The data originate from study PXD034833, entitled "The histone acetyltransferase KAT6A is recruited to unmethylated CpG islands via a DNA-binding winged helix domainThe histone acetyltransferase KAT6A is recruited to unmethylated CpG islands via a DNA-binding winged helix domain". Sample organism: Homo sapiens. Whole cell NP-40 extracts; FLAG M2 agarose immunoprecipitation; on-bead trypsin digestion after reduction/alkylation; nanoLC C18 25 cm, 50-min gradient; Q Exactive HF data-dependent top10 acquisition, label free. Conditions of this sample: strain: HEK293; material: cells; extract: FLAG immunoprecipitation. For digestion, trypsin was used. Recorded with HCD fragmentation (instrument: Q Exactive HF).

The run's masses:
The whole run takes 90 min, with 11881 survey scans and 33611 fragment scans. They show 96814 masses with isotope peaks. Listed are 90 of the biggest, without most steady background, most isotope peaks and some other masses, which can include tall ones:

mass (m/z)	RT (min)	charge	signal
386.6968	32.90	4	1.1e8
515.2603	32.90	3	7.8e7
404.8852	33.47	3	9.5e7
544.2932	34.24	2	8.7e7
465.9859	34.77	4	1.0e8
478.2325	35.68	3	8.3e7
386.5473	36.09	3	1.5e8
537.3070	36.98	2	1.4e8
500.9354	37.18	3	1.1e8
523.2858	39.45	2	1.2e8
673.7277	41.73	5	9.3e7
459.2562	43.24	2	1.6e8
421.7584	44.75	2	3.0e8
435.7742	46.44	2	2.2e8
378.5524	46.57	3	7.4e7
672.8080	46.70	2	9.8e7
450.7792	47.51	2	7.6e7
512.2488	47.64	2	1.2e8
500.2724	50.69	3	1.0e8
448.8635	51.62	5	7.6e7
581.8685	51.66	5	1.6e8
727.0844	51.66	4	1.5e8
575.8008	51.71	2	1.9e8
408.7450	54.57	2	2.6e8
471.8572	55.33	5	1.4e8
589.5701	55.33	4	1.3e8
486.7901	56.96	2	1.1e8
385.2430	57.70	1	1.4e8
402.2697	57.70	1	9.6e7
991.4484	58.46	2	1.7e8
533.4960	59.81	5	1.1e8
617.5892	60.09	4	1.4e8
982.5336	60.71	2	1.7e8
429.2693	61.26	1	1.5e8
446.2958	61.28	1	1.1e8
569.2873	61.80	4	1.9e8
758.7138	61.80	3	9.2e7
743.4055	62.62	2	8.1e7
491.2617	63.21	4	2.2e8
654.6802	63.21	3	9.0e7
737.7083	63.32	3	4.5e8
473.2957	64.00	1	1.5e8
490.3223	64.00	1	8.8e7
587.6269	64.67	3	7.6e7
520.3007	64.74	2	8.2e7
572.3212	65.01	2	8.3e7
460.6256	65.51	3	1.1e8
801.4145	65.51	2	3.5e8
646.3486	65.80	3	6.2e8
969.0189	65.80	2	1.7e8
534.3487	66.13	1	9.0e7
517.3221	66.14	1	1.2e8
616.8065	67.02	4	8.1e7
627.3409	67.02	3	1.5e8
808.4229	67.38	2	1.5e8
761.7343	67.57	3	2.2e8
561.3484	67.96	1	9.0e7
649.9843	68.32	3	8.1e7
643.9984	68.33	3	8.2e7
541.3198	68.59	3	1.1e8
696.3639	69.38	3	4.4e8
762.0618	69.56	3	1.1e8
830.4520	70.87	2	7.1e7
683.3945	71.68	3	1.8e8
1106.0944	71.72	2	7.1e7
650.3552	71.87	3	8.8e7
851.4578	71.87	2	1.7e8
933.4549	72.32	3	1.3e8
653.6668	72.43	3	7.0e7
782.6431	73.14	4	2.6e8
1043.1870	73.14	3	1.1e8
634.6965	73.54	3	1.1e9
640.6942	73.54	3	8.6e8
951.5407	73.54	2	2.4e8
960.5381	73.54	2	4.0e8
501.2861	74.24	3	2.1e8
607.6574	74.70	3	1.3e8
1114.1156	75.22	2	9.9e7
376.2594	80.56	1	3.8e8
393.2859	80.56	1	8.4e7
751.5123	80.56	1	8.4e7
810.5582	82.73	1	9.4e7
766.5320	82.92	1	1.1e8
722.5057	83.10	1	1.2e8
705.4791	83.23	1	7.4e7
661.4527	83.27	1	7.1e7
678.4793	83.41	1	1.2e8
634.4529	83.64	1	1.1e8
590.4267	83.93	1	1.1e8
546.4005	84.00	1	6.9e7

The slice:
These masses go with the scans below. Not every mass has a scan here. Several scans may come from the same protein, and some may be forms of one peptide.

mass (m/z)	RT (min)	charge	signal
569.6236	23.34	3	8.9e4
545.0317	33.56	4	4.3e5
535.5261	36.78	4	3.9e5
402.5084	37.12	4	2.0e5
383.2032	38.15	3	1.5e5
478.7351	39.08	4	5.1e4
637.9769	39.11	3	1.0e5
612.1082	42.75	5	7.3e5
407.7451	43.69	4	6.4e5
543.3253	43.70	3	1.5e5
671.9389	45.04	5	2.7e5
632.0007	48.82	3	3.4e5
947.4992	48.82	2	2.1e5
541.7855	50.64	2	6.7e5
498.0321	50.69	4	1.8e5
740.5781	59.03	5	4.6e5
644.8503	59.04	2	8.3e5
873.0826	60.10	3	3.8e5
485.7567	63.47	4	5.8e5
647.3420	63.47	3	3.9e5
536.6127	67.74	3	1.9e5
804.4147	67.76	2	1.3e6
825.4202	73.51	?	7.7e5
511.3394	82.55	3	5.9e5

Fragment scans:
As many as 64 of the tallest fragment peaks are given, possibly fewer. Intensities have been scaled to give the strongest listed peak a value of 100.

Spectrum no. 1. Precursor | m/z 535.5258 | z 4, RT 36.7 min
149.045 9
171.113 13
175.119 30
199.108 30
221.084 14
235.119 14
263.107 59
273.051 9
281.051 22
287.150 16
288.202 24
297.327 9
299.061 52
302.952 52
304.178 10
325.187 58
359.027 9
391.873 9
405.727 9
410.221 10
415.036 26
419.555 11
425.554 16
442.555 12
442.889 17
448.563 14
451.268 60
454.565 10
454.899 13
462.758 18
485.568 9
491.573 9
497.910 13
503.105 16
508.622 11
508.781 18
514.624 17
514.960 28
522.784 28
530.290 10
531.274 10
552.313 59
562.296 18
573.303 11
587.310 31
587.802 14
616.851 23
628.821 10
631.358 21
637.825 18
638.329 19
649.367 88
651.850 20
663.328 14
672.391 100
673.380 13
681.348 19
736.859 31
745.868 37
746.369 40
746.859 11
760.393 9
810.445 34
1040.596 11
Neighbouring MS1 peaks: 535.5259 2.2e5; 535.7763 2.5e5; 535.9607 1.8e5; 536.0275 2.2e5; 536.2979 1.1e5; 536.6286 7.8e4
Peak identities:
175.119 y_1 +R
288.202 y_2 +L
451.268 y_3 +Y
552.313 y_4 +T
649.367 y_5 +P
325.187 y_5++
810.445 b_7
405.727 b_7++
522.784 b_9++ +PH
587.310 b_10++ +E
391.873 b_10+++
637.825 b_11++ +T
425.554 b_11+++
681.348 b_12++ +S
454.565 b_12+++
745.868 b_13++ +E
631.358 y_5-H2O
760.393 y_6-H2O
628.821 b_11-H2O++
736.859 b_13-H2O++
531.274 parent-NH3++++
171.113 internal PT-CO
199.108 internal PT
235.119 internal PH
454.899 b_12+++ iso1
638.329 b_11++ iso1
746.369 b_13++ iso1
What it could be:
  VKREPAEPHETSEPTYLR 99%
Source protein: Methylcytosine dioxygenase TET2 (TET2, Q6N021)

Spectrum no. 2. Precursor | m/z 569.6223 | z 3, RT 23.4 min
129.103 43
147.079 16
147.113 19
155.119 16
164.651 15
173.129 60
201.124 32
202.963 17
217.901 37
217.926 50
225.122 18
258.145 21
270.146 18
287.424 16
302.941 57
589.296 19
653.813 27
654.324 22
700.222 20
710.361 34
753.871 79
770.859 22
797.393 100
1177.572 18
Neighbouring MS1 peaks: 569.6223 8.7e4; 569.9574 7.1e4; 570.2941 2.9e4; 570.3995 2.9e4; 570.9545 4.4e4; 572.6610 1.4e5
Peak identities:
147.113 y_1 +K
1177.572 y_10
589.296 y_10++
653.813 y_11++ +E
710.361 y_12++ +L
753.871 y_13++ +S
797.393 y_14++ +S
201.124 b_2 +LS
129.103 y_1-H2O
258.145 y_2-H2O
270.146 b_3-H2O
173.129 a_2
What it could be:
  LSSLENSSNKNEKEK 90%
Source protein: Methylcytosine dioxygenase TET2 (TET2, Q6N021)

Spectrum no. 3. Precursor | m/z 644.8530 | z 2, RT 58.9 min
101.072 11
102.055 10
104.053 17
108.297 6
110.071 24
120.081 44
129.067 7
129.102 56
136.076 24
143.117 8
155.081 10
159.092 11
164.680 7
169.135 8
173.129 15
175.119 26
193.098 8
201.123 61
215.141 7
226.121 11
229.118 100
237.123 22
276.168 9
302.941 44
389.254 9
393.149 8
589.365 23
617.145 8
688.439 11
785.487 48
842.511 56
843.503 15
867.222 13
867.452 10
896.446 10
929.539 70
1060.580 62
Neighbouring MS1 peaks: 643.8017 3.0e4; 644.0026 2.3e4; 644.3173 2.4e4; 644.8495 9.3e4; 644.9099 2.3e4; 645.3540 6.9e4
Peak identities:
175.119 y_1 +R
276.168 y_2 +T
389.254 y_3 +L
589.365 y_5 +TV
688.439 y_6 +V
785.487 y_7 +P
842.511 y_8 +G
929.539 y_9 +S
1060.580 y_10 +M
229.118 b_2 +VE
201.123 a_2
155.081 internal GP
215.141 internal LT
102.055 immonium E
104.053 immonium M
What it could be:
  VEMSGPVTVLTR 99%
Source protein: Methylcytosine dioxygenase TET2 (TET2, Q6N021)

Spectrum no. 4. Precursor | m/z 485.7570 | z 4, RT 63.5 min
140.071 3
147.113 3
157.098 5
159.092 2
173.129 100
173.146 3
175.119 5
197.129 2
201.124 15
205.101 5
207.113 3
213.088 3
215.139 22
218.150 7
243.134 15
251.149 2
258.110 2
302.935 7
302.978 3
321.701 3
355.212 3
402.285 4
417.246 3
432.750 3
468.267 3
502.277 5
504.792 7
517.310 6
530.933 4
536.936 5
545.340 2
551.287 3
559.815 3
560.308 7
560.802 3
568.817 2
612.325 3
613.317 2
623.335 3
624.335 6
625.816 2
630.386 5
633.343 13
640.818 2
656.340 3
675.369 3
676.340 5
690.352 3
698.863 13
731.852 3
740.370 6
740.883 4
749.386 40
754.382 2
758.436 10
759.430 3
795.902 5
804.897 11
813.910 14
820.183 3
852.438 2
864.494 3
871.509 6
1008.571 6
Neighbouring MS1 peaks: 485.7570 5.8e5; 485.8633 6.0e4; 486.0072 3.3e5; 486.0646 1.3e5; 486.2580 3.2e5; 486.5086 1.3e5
Peak identities:
147.113 y_1 +K
218.150 y_2 +A
355.212 y_3 +H
502.277 y_4 +F
758.436 y_6 +KQ
871.509 y_7 +L
1008.571 y_8 +H
504.792 y_8++
568.817 y_9++ +Q
633.343 y_10++ +E
698.863 y_11++ +M
749.386 y_12++ +T
813.910 y_13++ +E
201.124 b_2 +SI
613.317 y_5-NH3
560.308 y_9-NH3++
624.335 y_10-H2O++
690.352 y_11-NH3++
740.370 y_12-H2O++
740.883 y_12-NH3++
804.897 y_13-H2O++
173.129 a_2
215.139 internal IE-CO
243.134 internal IE
251.149 internal HL
258.110 internal EQ
What it could be:
  SIIETMEQHLKQFHAK 99%
Source protein: Methylcytosine dioxygenase TET2 (TET2, Q6N021)

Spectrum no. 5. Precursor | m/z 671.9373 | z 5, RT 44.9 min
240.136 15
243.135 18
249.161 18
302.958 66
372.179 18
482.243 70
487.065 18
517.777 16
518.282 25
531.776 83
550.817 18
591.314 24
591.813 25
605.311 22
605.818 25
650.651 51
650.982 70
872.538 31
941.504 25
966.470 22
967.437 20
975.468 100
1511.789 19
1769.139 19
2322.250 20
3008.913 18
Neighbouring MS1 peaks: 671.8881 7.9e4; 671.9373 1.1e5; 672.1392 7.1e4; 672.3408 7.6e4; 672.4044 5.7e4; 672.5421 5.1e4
Peak identities:
941.504 y_8
975.468 y_18++
650.651 y_18+++
482.243 b_8++
531.776 b_9++ +V
605.311 b_10++ +F
966.470 y_18-H2O++
249.161 a_2
605.818 b_10++ iso1
650.982 y_18+++ iso1
What it could be:
  YLIHNHANVFPVPDQGGSHTQTPPQKDTQK selected as M+1 60%
  something unlisted 40%
Source protein: Methylcytosine dioxygenase TET2 (TET2, Q6N021), if the peptide is right

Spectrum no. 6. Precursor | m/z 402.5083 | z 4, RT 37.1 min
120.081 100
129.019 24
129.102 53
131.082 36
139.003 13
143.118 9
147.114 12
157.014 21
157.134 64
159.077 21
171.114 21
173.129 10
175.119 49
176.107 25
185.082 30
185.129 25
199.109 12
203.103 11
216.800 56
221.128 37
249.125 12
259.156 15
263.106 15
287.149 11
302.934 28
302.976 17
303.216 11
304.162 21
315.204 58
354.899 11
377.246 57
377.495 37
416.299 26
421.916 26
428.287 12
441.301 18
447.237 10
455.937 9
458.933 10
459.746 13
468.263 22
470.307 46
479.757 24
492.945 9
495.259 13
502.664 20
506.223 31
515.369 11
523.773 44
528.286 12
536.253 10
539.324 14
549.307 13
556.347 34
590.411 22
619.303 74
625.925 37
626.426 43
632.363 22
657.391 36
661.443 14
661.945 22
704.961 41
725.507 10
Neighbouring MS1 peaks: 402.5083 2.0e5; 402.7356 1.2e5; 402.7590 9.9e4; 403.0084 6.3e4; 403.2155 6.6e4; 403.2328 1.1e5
Peak identities:
175.119 y_1 +R
303.216 y_2 +K
416.299 y_3 +L
515.369 y_4 +V
725.507 y_6 +PI
590.411 y_10++
625.925 y_11++ +A
661.443 y_12++ +A
441.301 y_12+++
704.961 y_13++ +S
470.307 y_13+++
502.664 y_14+++ +P
377.246 y_14++++
199.109 b_2 +TP
171.114 a_2
377.495 y_14++++ iso1
626.426 y_11++ iso1
661.945 y_12++ iso1
What it could be:
  TPSAAAVRKPIVLKR 99%
Source protein: Sororin (CDCA5, Q96FF9)

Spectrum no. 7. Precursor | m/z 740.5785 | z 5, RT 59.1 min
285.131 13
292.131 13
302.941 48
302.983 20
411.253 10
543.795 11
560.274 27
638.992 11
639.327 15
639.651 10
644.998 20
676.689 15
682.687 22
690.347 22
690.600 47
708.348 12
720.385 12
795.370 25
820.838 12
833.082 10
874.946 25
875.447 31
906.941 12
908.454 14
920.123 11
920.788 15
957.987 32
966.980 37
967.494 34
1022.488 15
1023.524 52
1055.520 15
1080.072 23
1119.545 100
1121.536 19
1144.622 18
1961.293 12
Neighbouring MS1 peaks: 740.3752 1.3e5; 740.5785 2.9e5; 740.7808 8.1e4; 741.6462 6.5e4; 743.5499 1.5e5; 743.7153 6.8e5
Peak identities:
708.348 y_6
795.370 y_7 +S
908.454 y_8 +L
1022.488 y_9 +N
1119.545 y_10 +P
560.274 y_10++
285.131 b_2 +FH
874.946 b_15++
966.980 b_17++ +PS
644.998 b_17+++
1023.524 b_18++ +I
682.687 b_18+++
1080.072 b_19++ +L
720.385 b_19+++
957.987 b_17-H2O++
292.131 internal QY
875.447 b_15++ iso1
What it could be:
  FHQAESHLKRNEASLPSILQYQPNLSNQMTSK selected as M+2 90%
Source protein: Methylcytosine dioxygenase TET2 (TET2, Q6N021)

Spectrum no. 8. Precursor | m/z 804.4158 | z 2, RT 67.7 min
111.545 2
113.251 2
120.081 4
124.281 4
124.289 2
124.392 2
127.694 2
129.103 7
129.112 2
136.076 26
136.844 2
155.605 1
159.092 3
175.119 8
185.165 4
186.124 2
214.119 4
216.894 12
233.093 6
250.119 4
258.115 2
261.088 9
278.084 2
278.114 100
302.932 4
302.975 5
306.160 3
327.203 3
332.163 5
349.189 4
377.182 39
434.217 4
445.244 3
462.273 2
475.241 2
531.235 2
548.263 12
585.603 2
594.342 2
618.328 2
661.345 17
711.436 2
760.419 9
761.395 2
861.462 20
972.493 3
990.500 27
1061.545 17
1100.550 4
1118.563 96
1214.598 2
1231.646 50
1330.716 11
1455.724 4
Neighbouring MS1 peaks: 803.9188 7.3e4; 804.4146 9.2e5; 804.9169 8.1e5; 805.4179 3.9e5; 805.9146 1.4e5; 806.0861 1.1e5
Peak identities:
175.119 y_1 +R
306.160 y_2 +M
434.217 y_3 +Q
548.263 y_4 +N
661.345 y_5 +L
760.419 y_6 +V
861.462 y_7 +T
990.500 y_8 +E
1061.545 y_9 +A
1118.563 y_10 +G
1231.646 y_11 +L
1330.716 y_12 +V
278.114 b_2 +YN
377.182 b_3 +V
618.328 b_6 +LGA
531.235 y_4-NH3
972.493 y_8-H2O
1100.550 y_10-H2O
261.088 b_2-NH3
250.119 a_2
349.189 a_3
186.124 internal NV-CO
214.119 internal NV
327.203 internal NVL
129.112 immonium R
136.076 immonium Y
What it could be:
  YNVLGAETVLNQMR 99%
Source protein: Heterogeneous nuclear ribonucleoprotein U-like protein 2 (HNRNPUL2, Q1KMD3)

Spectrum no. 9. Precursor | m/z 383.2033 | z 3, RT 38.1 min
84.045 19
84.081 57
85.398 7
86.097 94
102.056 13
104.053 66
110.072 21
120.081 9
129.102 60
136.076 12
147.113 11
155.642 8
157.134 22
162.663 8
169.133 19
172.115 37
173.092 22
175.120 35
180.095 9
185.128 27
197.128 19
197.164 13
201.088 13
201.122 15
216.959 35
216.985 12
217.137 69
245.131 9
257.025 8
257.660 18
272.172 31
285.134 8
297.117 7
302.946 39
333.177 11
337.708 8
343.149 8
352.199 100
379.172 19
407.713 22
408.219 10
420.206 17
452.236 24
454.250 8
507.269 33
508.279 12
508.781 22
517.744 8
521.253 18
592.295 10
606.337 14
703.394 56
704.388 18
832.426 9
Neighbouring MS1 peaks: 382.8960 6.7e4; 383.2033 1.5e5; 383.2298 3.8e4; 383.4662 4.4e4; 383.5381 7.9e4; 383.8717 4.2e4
Peak identities:
175.120 y_1 +R
379.172 y_3 +TC
507.269 y_4 +K
606.337 y_5 +V
703.394 y_6 +P
352.199 y_6++
832.426 y_7 +E
452.236 y_8++ +A
508.781 y_9++ +L
245.131 b_2 +ML
407.713 y_7-H2O++
217.137 a_2
157.134 internal LA-CO
169.133 internal PV-CO
173.092 internal AE-CO
185.128 internal LA
197.128 internal PV
201.088 internal AE
84.045 immonium E-H2O
84.081 immonium K-NH3
86.097 immonium L/I
102.056 immonium E
104.053 immonium M
What it could be:
  MLAEPVKTCR 99%
Source protein: Methylcytosine dioxygenase TET2 (TET2, Q6N021)

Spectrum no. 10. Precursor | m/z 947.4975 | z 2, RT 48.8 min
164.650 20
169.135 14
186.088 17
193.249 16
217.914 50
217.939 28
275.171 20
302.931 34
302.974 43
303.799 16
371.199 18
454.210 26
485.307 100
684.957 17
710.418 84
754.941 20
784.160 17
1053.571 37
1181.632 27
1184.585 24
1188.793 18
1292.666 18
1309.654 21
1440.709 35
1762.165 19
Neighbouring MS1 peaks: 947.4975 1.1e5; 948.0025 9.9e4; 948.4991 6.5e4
Peak identities:
275.171 y_2 +QK
485.307 y_4 +PL
710.418 y_6 +PQ
1053.571 y_9 +SQQ
1181.632 y_10 +Q
1440.709 y_12 +MQ
1184.585 b_11
1292.666 y_11-NH3
What it could be:
  LSGPVMQQSQQPQPLQK 90%
Source protein: Methylcytosine dioxygenase TET2 (TET2, Q6N021)

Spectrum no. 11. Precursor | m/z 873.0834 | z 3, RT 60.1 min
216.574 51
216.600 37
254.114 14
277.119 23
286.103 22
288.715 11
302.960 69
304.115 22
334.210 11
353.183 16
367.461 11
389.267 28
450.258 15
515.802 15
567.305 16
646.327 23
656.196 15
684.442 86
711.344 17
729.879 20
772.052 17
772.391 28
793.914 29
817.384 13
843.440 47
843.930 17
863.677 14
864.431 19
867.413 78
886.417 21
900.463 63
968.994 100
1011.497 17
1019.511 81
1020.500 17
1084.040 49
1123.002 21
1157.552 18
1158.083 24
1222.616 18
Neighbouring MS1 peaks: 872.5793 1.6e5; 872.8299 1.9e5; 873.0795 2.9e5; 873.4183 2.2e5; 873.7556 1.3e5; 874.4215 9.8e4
Peak identities:
450.258 y_7++
729.879 y_12++
793.914 y_13++ +Q
843.440 y_14++ +V
900.463 y_15++ +N
968.994 y_16++ +H
1019.511 y_17++ +T
1084.040 y_18++ +E
772.052 y_19+++ +F
304.115 b_3 +SSE
286.103 b_3-H2O
867.413 parent-NH3+++
277.119 internal EF
772.391 y_19+++ iso1
What it could be:
  SSEFETHNVQMGLEEVQNINRR 90%
Source protein: Methylcytosine dioxygenase TET2 (TET2, Q6N021)

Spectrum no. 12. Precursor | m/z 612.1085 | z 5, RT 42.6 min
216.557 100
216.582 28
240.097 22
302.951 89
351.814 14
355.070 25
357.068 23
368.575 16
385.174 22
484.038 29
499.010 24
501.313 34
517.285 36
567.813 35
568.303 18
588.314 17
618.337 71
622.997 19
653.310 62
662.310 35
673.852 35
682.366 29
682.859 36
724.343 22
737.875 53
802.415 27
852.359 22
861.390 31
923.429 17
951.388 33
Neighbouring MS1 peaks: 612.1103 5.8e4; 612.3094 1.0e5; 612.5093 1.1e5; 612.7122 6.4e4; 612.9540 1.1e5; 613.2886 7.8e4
Peak identities:
501.313 y_4
517.285 y_9++
567.813 y_10++ +T
618.337 y_11++ +T
682.366 y_12++ +Q
662.310 b_13++
673.852 y_12-NH3++
737.875 y_13-NH3++
802.415 y_14-NH3++
385.174 b_4-NH3
653.310 b_13-H2O++
What it could be:
  QTTAAELDSHTPALEQQTTSSEKTPTKR 60%
  something unlisted 40%
Source protein: Methylcytosine dioxygenase TET2 (TET2, Q6N021), if the peptide is right

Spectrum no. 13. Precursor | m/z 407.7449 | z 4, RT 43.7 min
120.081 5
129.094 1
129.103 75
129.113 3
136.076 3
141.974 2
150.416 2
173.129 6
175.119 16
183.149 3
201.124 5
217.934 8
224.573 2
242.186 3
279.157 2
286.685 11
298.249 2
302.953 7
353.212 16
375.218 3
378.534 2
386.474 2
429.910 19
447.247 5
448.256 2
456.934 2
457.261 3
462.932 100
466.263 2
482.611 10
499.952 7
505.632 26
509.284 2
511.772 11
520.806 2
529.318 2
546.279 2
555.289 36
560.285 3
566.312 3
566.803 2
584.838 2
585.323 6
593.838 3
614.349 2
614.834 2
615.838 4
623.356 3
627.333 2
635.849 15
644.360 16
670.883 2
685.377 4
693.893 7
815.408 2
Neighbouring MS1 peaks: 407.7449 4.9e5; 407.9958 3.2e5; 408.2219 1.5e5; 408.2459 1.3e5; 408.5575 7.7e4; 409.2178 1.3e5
Peak identities:
175.119 y_1 +R
286.685 y_4++ +LQR
529.318 y_8++
353.212 y_8+++
593.838 y_9++ +E
644.360 y_10++ +T
429.910 y_10+++
693.893 y_11++ +V
462.932 y_11+++
505.632 y_12+++ +K
242.186 b_2 +LK
520.806 y_8-NH3++
585.323 y_9-NH3++
635.849 y_10-NH3++
685.377 y_11-NH3++
173.129 internal VT-CO
201.124 internal VT
129.113 immonium R
What it could be:
  LKVTELRSELQRR 99%
Source protein: Heterogeneous nuclear ribonucleoprotein U-like protein 2 (HNRNPUL2, Q1KMD3)

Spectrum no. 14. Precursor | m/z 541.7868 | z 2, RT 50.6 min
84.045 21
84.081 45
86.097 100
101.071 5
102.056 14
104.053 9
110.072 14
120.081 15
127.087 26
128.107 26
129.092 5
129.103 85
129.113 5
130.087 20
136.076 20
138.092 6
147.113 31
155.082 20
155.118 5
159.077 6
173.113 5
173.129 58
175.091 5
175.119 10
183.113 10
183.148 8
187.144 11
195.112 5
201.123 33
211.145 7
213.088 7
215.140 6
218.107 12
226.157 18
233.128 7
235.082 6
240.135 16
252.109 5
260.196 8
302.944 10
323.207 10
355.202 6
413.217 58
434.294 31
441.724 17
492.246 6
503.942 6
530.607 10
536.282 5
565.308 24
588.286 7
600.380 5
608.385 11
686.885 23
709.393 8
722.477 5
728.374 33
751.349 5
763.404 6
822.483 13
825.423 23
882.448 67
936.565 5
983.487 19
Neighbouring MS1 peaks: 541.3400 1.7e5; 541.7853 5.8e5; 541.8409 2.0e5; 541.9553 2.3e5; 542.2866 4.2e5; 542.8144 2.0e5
Peak identities:
565.308 y_4
728.374 y_5 +Y
825.423 y_6 +P
413.217 y_6++
882.448 y_7 +G
441.724 y_7++
983.487 y_8 +T
492.246 y_8++
201.123 b_2 +VT
355.202 b_4 +GP
183.113 b_2-H2O
240.135 b_3-H2O
173.129 a_2
127.087 internal GP-CO
155.082 internal GP
159.077 internal TG
86.097 immonium L/I
129.113 immonium R
136.076 immonium Y
What it could be:
  VTGPYNRYI 99%
Source protein: Methylcytosine dioxygenase TET2 (TET2, Q6N021)

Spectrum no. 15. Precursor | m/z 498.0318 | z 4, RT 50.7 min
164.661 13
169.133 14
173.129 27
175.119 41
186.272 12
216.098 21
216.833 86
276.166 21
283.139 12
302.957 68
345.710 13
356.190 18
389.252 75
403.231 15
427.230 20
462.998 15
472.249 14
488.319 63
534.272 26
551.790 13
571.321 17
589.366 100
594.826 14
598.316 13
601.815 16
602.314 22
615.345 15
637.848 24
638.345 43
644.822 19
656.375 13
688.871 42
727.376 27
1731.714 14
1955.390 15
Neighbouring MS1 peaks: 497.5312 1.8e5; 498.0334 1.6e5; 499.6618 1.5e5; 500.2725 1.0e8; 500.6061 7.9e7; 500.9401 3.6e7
Peak identities:
175.119 y_1 +R
276.166 y_2 +T
389.252 y_3 +L
488.319 y_4 +V
589.366 y_5 +T
216.098 b_2 +SQ
472.249 b_4 +KQ
571.321 b_5 +V
601.815 b_11++
602.314 b_11++ iso1
What it could be:
  SQKQVKVEMSGPVTVLTR selected as M+2 99%
Source protein: Methylcytosine dioxygenase TET2 (TET2, Q6N021)

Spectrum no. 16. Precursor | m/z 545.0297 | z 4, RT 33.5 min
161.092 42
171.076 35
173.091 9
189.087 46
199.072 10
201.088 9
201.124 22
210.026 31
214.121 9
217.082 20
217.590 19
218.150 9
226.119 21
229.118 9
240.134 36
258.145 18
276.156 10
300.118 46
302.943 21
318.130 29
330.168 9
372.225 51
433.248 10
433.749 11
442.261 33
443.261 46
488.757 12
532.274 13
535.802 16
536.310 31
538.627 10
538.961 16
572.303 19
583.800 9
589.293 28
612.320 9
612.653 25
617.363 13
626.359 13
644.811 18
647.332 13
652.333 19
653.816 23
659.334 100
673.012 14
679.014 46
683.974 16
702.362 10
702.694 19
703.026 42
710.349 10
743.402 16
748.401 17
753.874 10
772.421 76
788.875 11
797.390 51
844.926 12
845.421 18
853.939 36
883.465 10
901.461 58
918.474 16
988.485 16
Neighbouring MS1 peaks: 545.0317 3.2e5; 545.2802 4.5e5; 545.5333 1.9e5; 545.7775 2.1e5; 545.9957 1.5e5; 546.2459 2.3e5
Compared with scan 2, this peptide measures about 470.24 Da heavier. Shared peaks include scan 2's y_10++, y_11++, y_12++, y_13++ and y_14++.
Peak identities:
276.156 y_2 +EK
647.332 y_5 +NEK
488.757 y_8++ +SNK
532.274 y_9++ +S
589.293 y_10++ +N
653.816 y_11++ +E
710.349 y_12++ +L
753.874 y_13++ +S
797.390 y_14++ +S
853.939 y_15++ +L
612.320 y_16+++ +K
679.014 y_18+++ +AE
702.694 y_19+++ +A
214.121 b_3 +AAA
258.145 y_2-H2O
788.875 y_14-NH3++
844.926 y_15-H2O++
845.421 y_15-NH3++
330.168 internal SLE
703.026 y_19+++ iso1
What it could be:
  AAAEKLSSLENSSNKNEKEK 99%
Source protein: Methylcytosine dioxygenase TET2 (TET2, Q6N021)

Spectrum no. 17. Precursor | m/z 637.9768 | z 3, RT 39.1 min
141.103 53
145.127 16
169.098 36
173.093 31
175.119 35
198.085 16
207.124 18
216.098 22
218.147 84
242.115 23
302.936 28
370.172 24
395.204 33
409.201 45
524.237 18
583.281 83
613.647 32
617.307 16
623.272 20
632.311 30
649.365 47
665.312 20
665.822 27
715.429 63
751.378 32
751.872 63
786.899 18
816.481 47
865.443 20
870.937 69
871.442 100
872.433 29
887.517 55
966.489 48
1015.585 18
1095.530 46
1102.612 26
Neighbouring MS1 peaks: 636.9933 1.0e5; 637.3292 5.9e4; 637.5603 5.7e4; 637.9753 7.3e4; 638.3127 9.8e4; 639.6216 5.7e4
Relative to scan 1, the neutral mass is about 227.17 Da lighter. The peaks in common include scan 1's y_1 and y_5. Moved by the same mass, divided by the ion's charge: that scan's b_7 to 583.281 (b_5 here), b_9++ to 409.201 (b_7++ here).
Peak identities:
175.119 y_1 +R
649.365 y_5
865.443 y_7 +SE
966.489 y_8 +T
1095.530 y_9 +E
583.281 b_5
409.201 b_7++ +PH
623.272 b_11-H2O++
What it could be:
  REPAEPHETSEPTYLR 90%
Source protein: Methylcytosine dioxygenase TET2 (TET2, Q6N021)
Likely interfering peptide: ATSGAATPVIASTK/2 at m/z 637.85, with b_2 173.093, y_7 715.429, y_8 816.481, y_9 887.517, y_12 1102.612

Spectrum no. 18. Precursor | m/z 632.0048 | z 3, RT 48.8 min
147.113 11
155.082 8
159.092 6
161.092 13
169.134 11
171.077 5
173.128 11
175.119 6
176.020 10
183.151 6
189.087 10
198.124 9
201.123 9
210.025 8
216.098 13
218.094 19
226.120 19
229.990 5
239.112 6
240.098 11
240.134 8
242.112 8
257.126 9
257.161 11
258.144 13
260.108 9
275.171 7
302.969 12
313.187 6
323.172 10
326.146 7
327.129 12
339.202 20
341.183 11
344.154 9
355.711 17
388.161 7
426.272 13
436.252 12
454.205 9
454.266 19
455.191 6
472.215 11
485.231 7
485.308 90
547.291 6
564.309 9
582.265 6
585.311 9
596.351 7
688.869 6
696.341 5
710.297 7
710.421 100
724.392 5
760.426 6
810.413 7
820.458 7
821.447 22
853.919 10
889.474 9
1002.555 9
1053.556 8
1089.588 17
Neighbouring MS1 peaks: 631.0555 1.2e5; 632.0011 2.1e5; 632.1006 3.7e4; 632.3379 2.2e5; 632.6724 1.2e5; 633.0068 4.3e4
Same neutral mass as scan 10, in a different charge state and at about the same time. The peaks in common include scan 10's y_2, y_4, y_6 and y_9.
Peak identities:
147.113 y_1 +K
275.171 y_2 +Q
485.308 y_4 +PL
710.421 y_6 +PQ
355.711 y_6++
1053.556 y_9 +SQQ
201.123 b_2 +LS
258.144 b_3 +G
454.266 b_5 +PV
585.311 b_6 +M
257.161 y_2-H2O
821.447 y_7-NH3
810.413 y_14-NH3++
240.134 b_3-H2O
436.252 b_5-H2O
696.341 b_7-NH3
173.128 a_2
426.272 a_5
155.082 internal GP
198.124 internal QP-CO
216.098 internal QS
226.120 internal QP
242.112 internal SGP
257.126 internal QQ
260.108 internal MQ
323.172 internal PQP
326.146 internal QQS-H2O
339.202 internal QPL
341.183 internal SGPV
344.154 internal QQS
388.161 internal MQQ
472.215 internal QQSQ
564.309 internal PQPLQ
What it could be:
  LSGPVMQQSQQPQPLQK 90%
Source protein: Methylcytosine dioxygenase TET2 (TET2, Q6N021)
Likely interfering peptide: TSSGDASSLSIEETNKLR/3 at m/z 632.32, with y_1 175.119, b_2 189.087, y_6 760.426, y_7 889.474, y_8 1002.555, y_9 1089.588

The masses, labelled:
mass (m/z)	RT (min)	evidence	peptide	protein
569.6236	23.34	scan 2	LSSLENSSNKNEKEK	TET2
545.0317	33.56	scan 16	AAAEKLSSLENSSNKNEKEK	TET2
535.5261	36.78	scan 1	VKREPAEPHETSEPTYLR	TET2
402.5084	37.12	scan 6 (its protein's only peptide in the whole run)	TPSAAAVRKPIVLKR	CDCA5 (rests on one peptide)
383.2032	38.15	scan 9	MLAEPVKTCR	TET2
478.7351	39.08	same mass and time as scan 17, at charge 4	REPAEPHETSEPTYLR	TET2
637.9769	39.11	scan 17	REPAEPHETSEPTYLR	TET2
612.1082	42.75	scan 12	QTTAAELDSHTPALEQQTTSSEKTPTKR (uncertain)	TET2, if the peptide is right
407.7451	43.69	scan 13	LKVTELRSELQRR	HNRNPUL2
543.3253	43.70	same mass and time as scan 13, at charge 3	LKVTELRSELQRR	HNRNPUL2
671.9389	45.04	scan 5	YLIHNHANVFPVPDQGGSHTQTPPQKDTQK selected as M+1 (uncertain)	TET2, if the peptide is right
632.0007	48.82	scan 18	LSGPVMQQSQQPQPLQK	TET2
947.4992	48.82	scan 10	LSGPVMQQSQQPQPLQK	TET2
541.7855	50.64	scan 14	VTGPYNRYI	TET2
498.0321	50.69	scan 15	SQKQVKVEMSGPVTVLTR selected as M+2	TET2
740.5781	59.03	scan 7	FHQAESHLKRNEASLPSILQYQPNLSNQMTSK selected as M+2	TET2
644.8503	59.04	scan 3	VEMSGPVTVLTR	TET2
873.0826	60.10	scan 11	SSEFETHNVQMGLEEVQNINRR	TET2
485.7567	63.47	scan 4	SIIETMEQHLKQFHAK	TET2
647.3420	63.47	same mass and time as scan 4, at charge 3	SIIETMEQHLKQFHAK	TET2
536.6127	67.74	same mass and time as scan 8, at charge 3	YNVLGAETVLNQMR	HNRNPUL2
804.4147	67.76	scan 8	YNVLGAETVLNQMR	HNRNPUL2
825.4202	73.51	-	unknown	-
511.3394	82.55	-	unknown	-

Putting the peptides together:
- Scans 1, 2, 3, 4, 7, 9, 10, 11, 14, 15, 16, 17 and 18: 12 peptides of Methylcytosine dioxygenase TET2 (TET2, Q6N021). These scans cover residues 572-603, 794-815, 1023-1038, 1050-1067, 1456-1465, 1474-1493, 1517-1533, 1949-1966 and 1994-2002 of its 2002 residues. Scans 5 and 12 may belong here too.
- Scans 8 and 13: 2 peptides of Heterogeneous nuclear ribonucleoprotein U-like protein 2 (HNRNPUL2, Q1KMD3). These scans cover residues 6-18 and 481-494 of its 747 residues.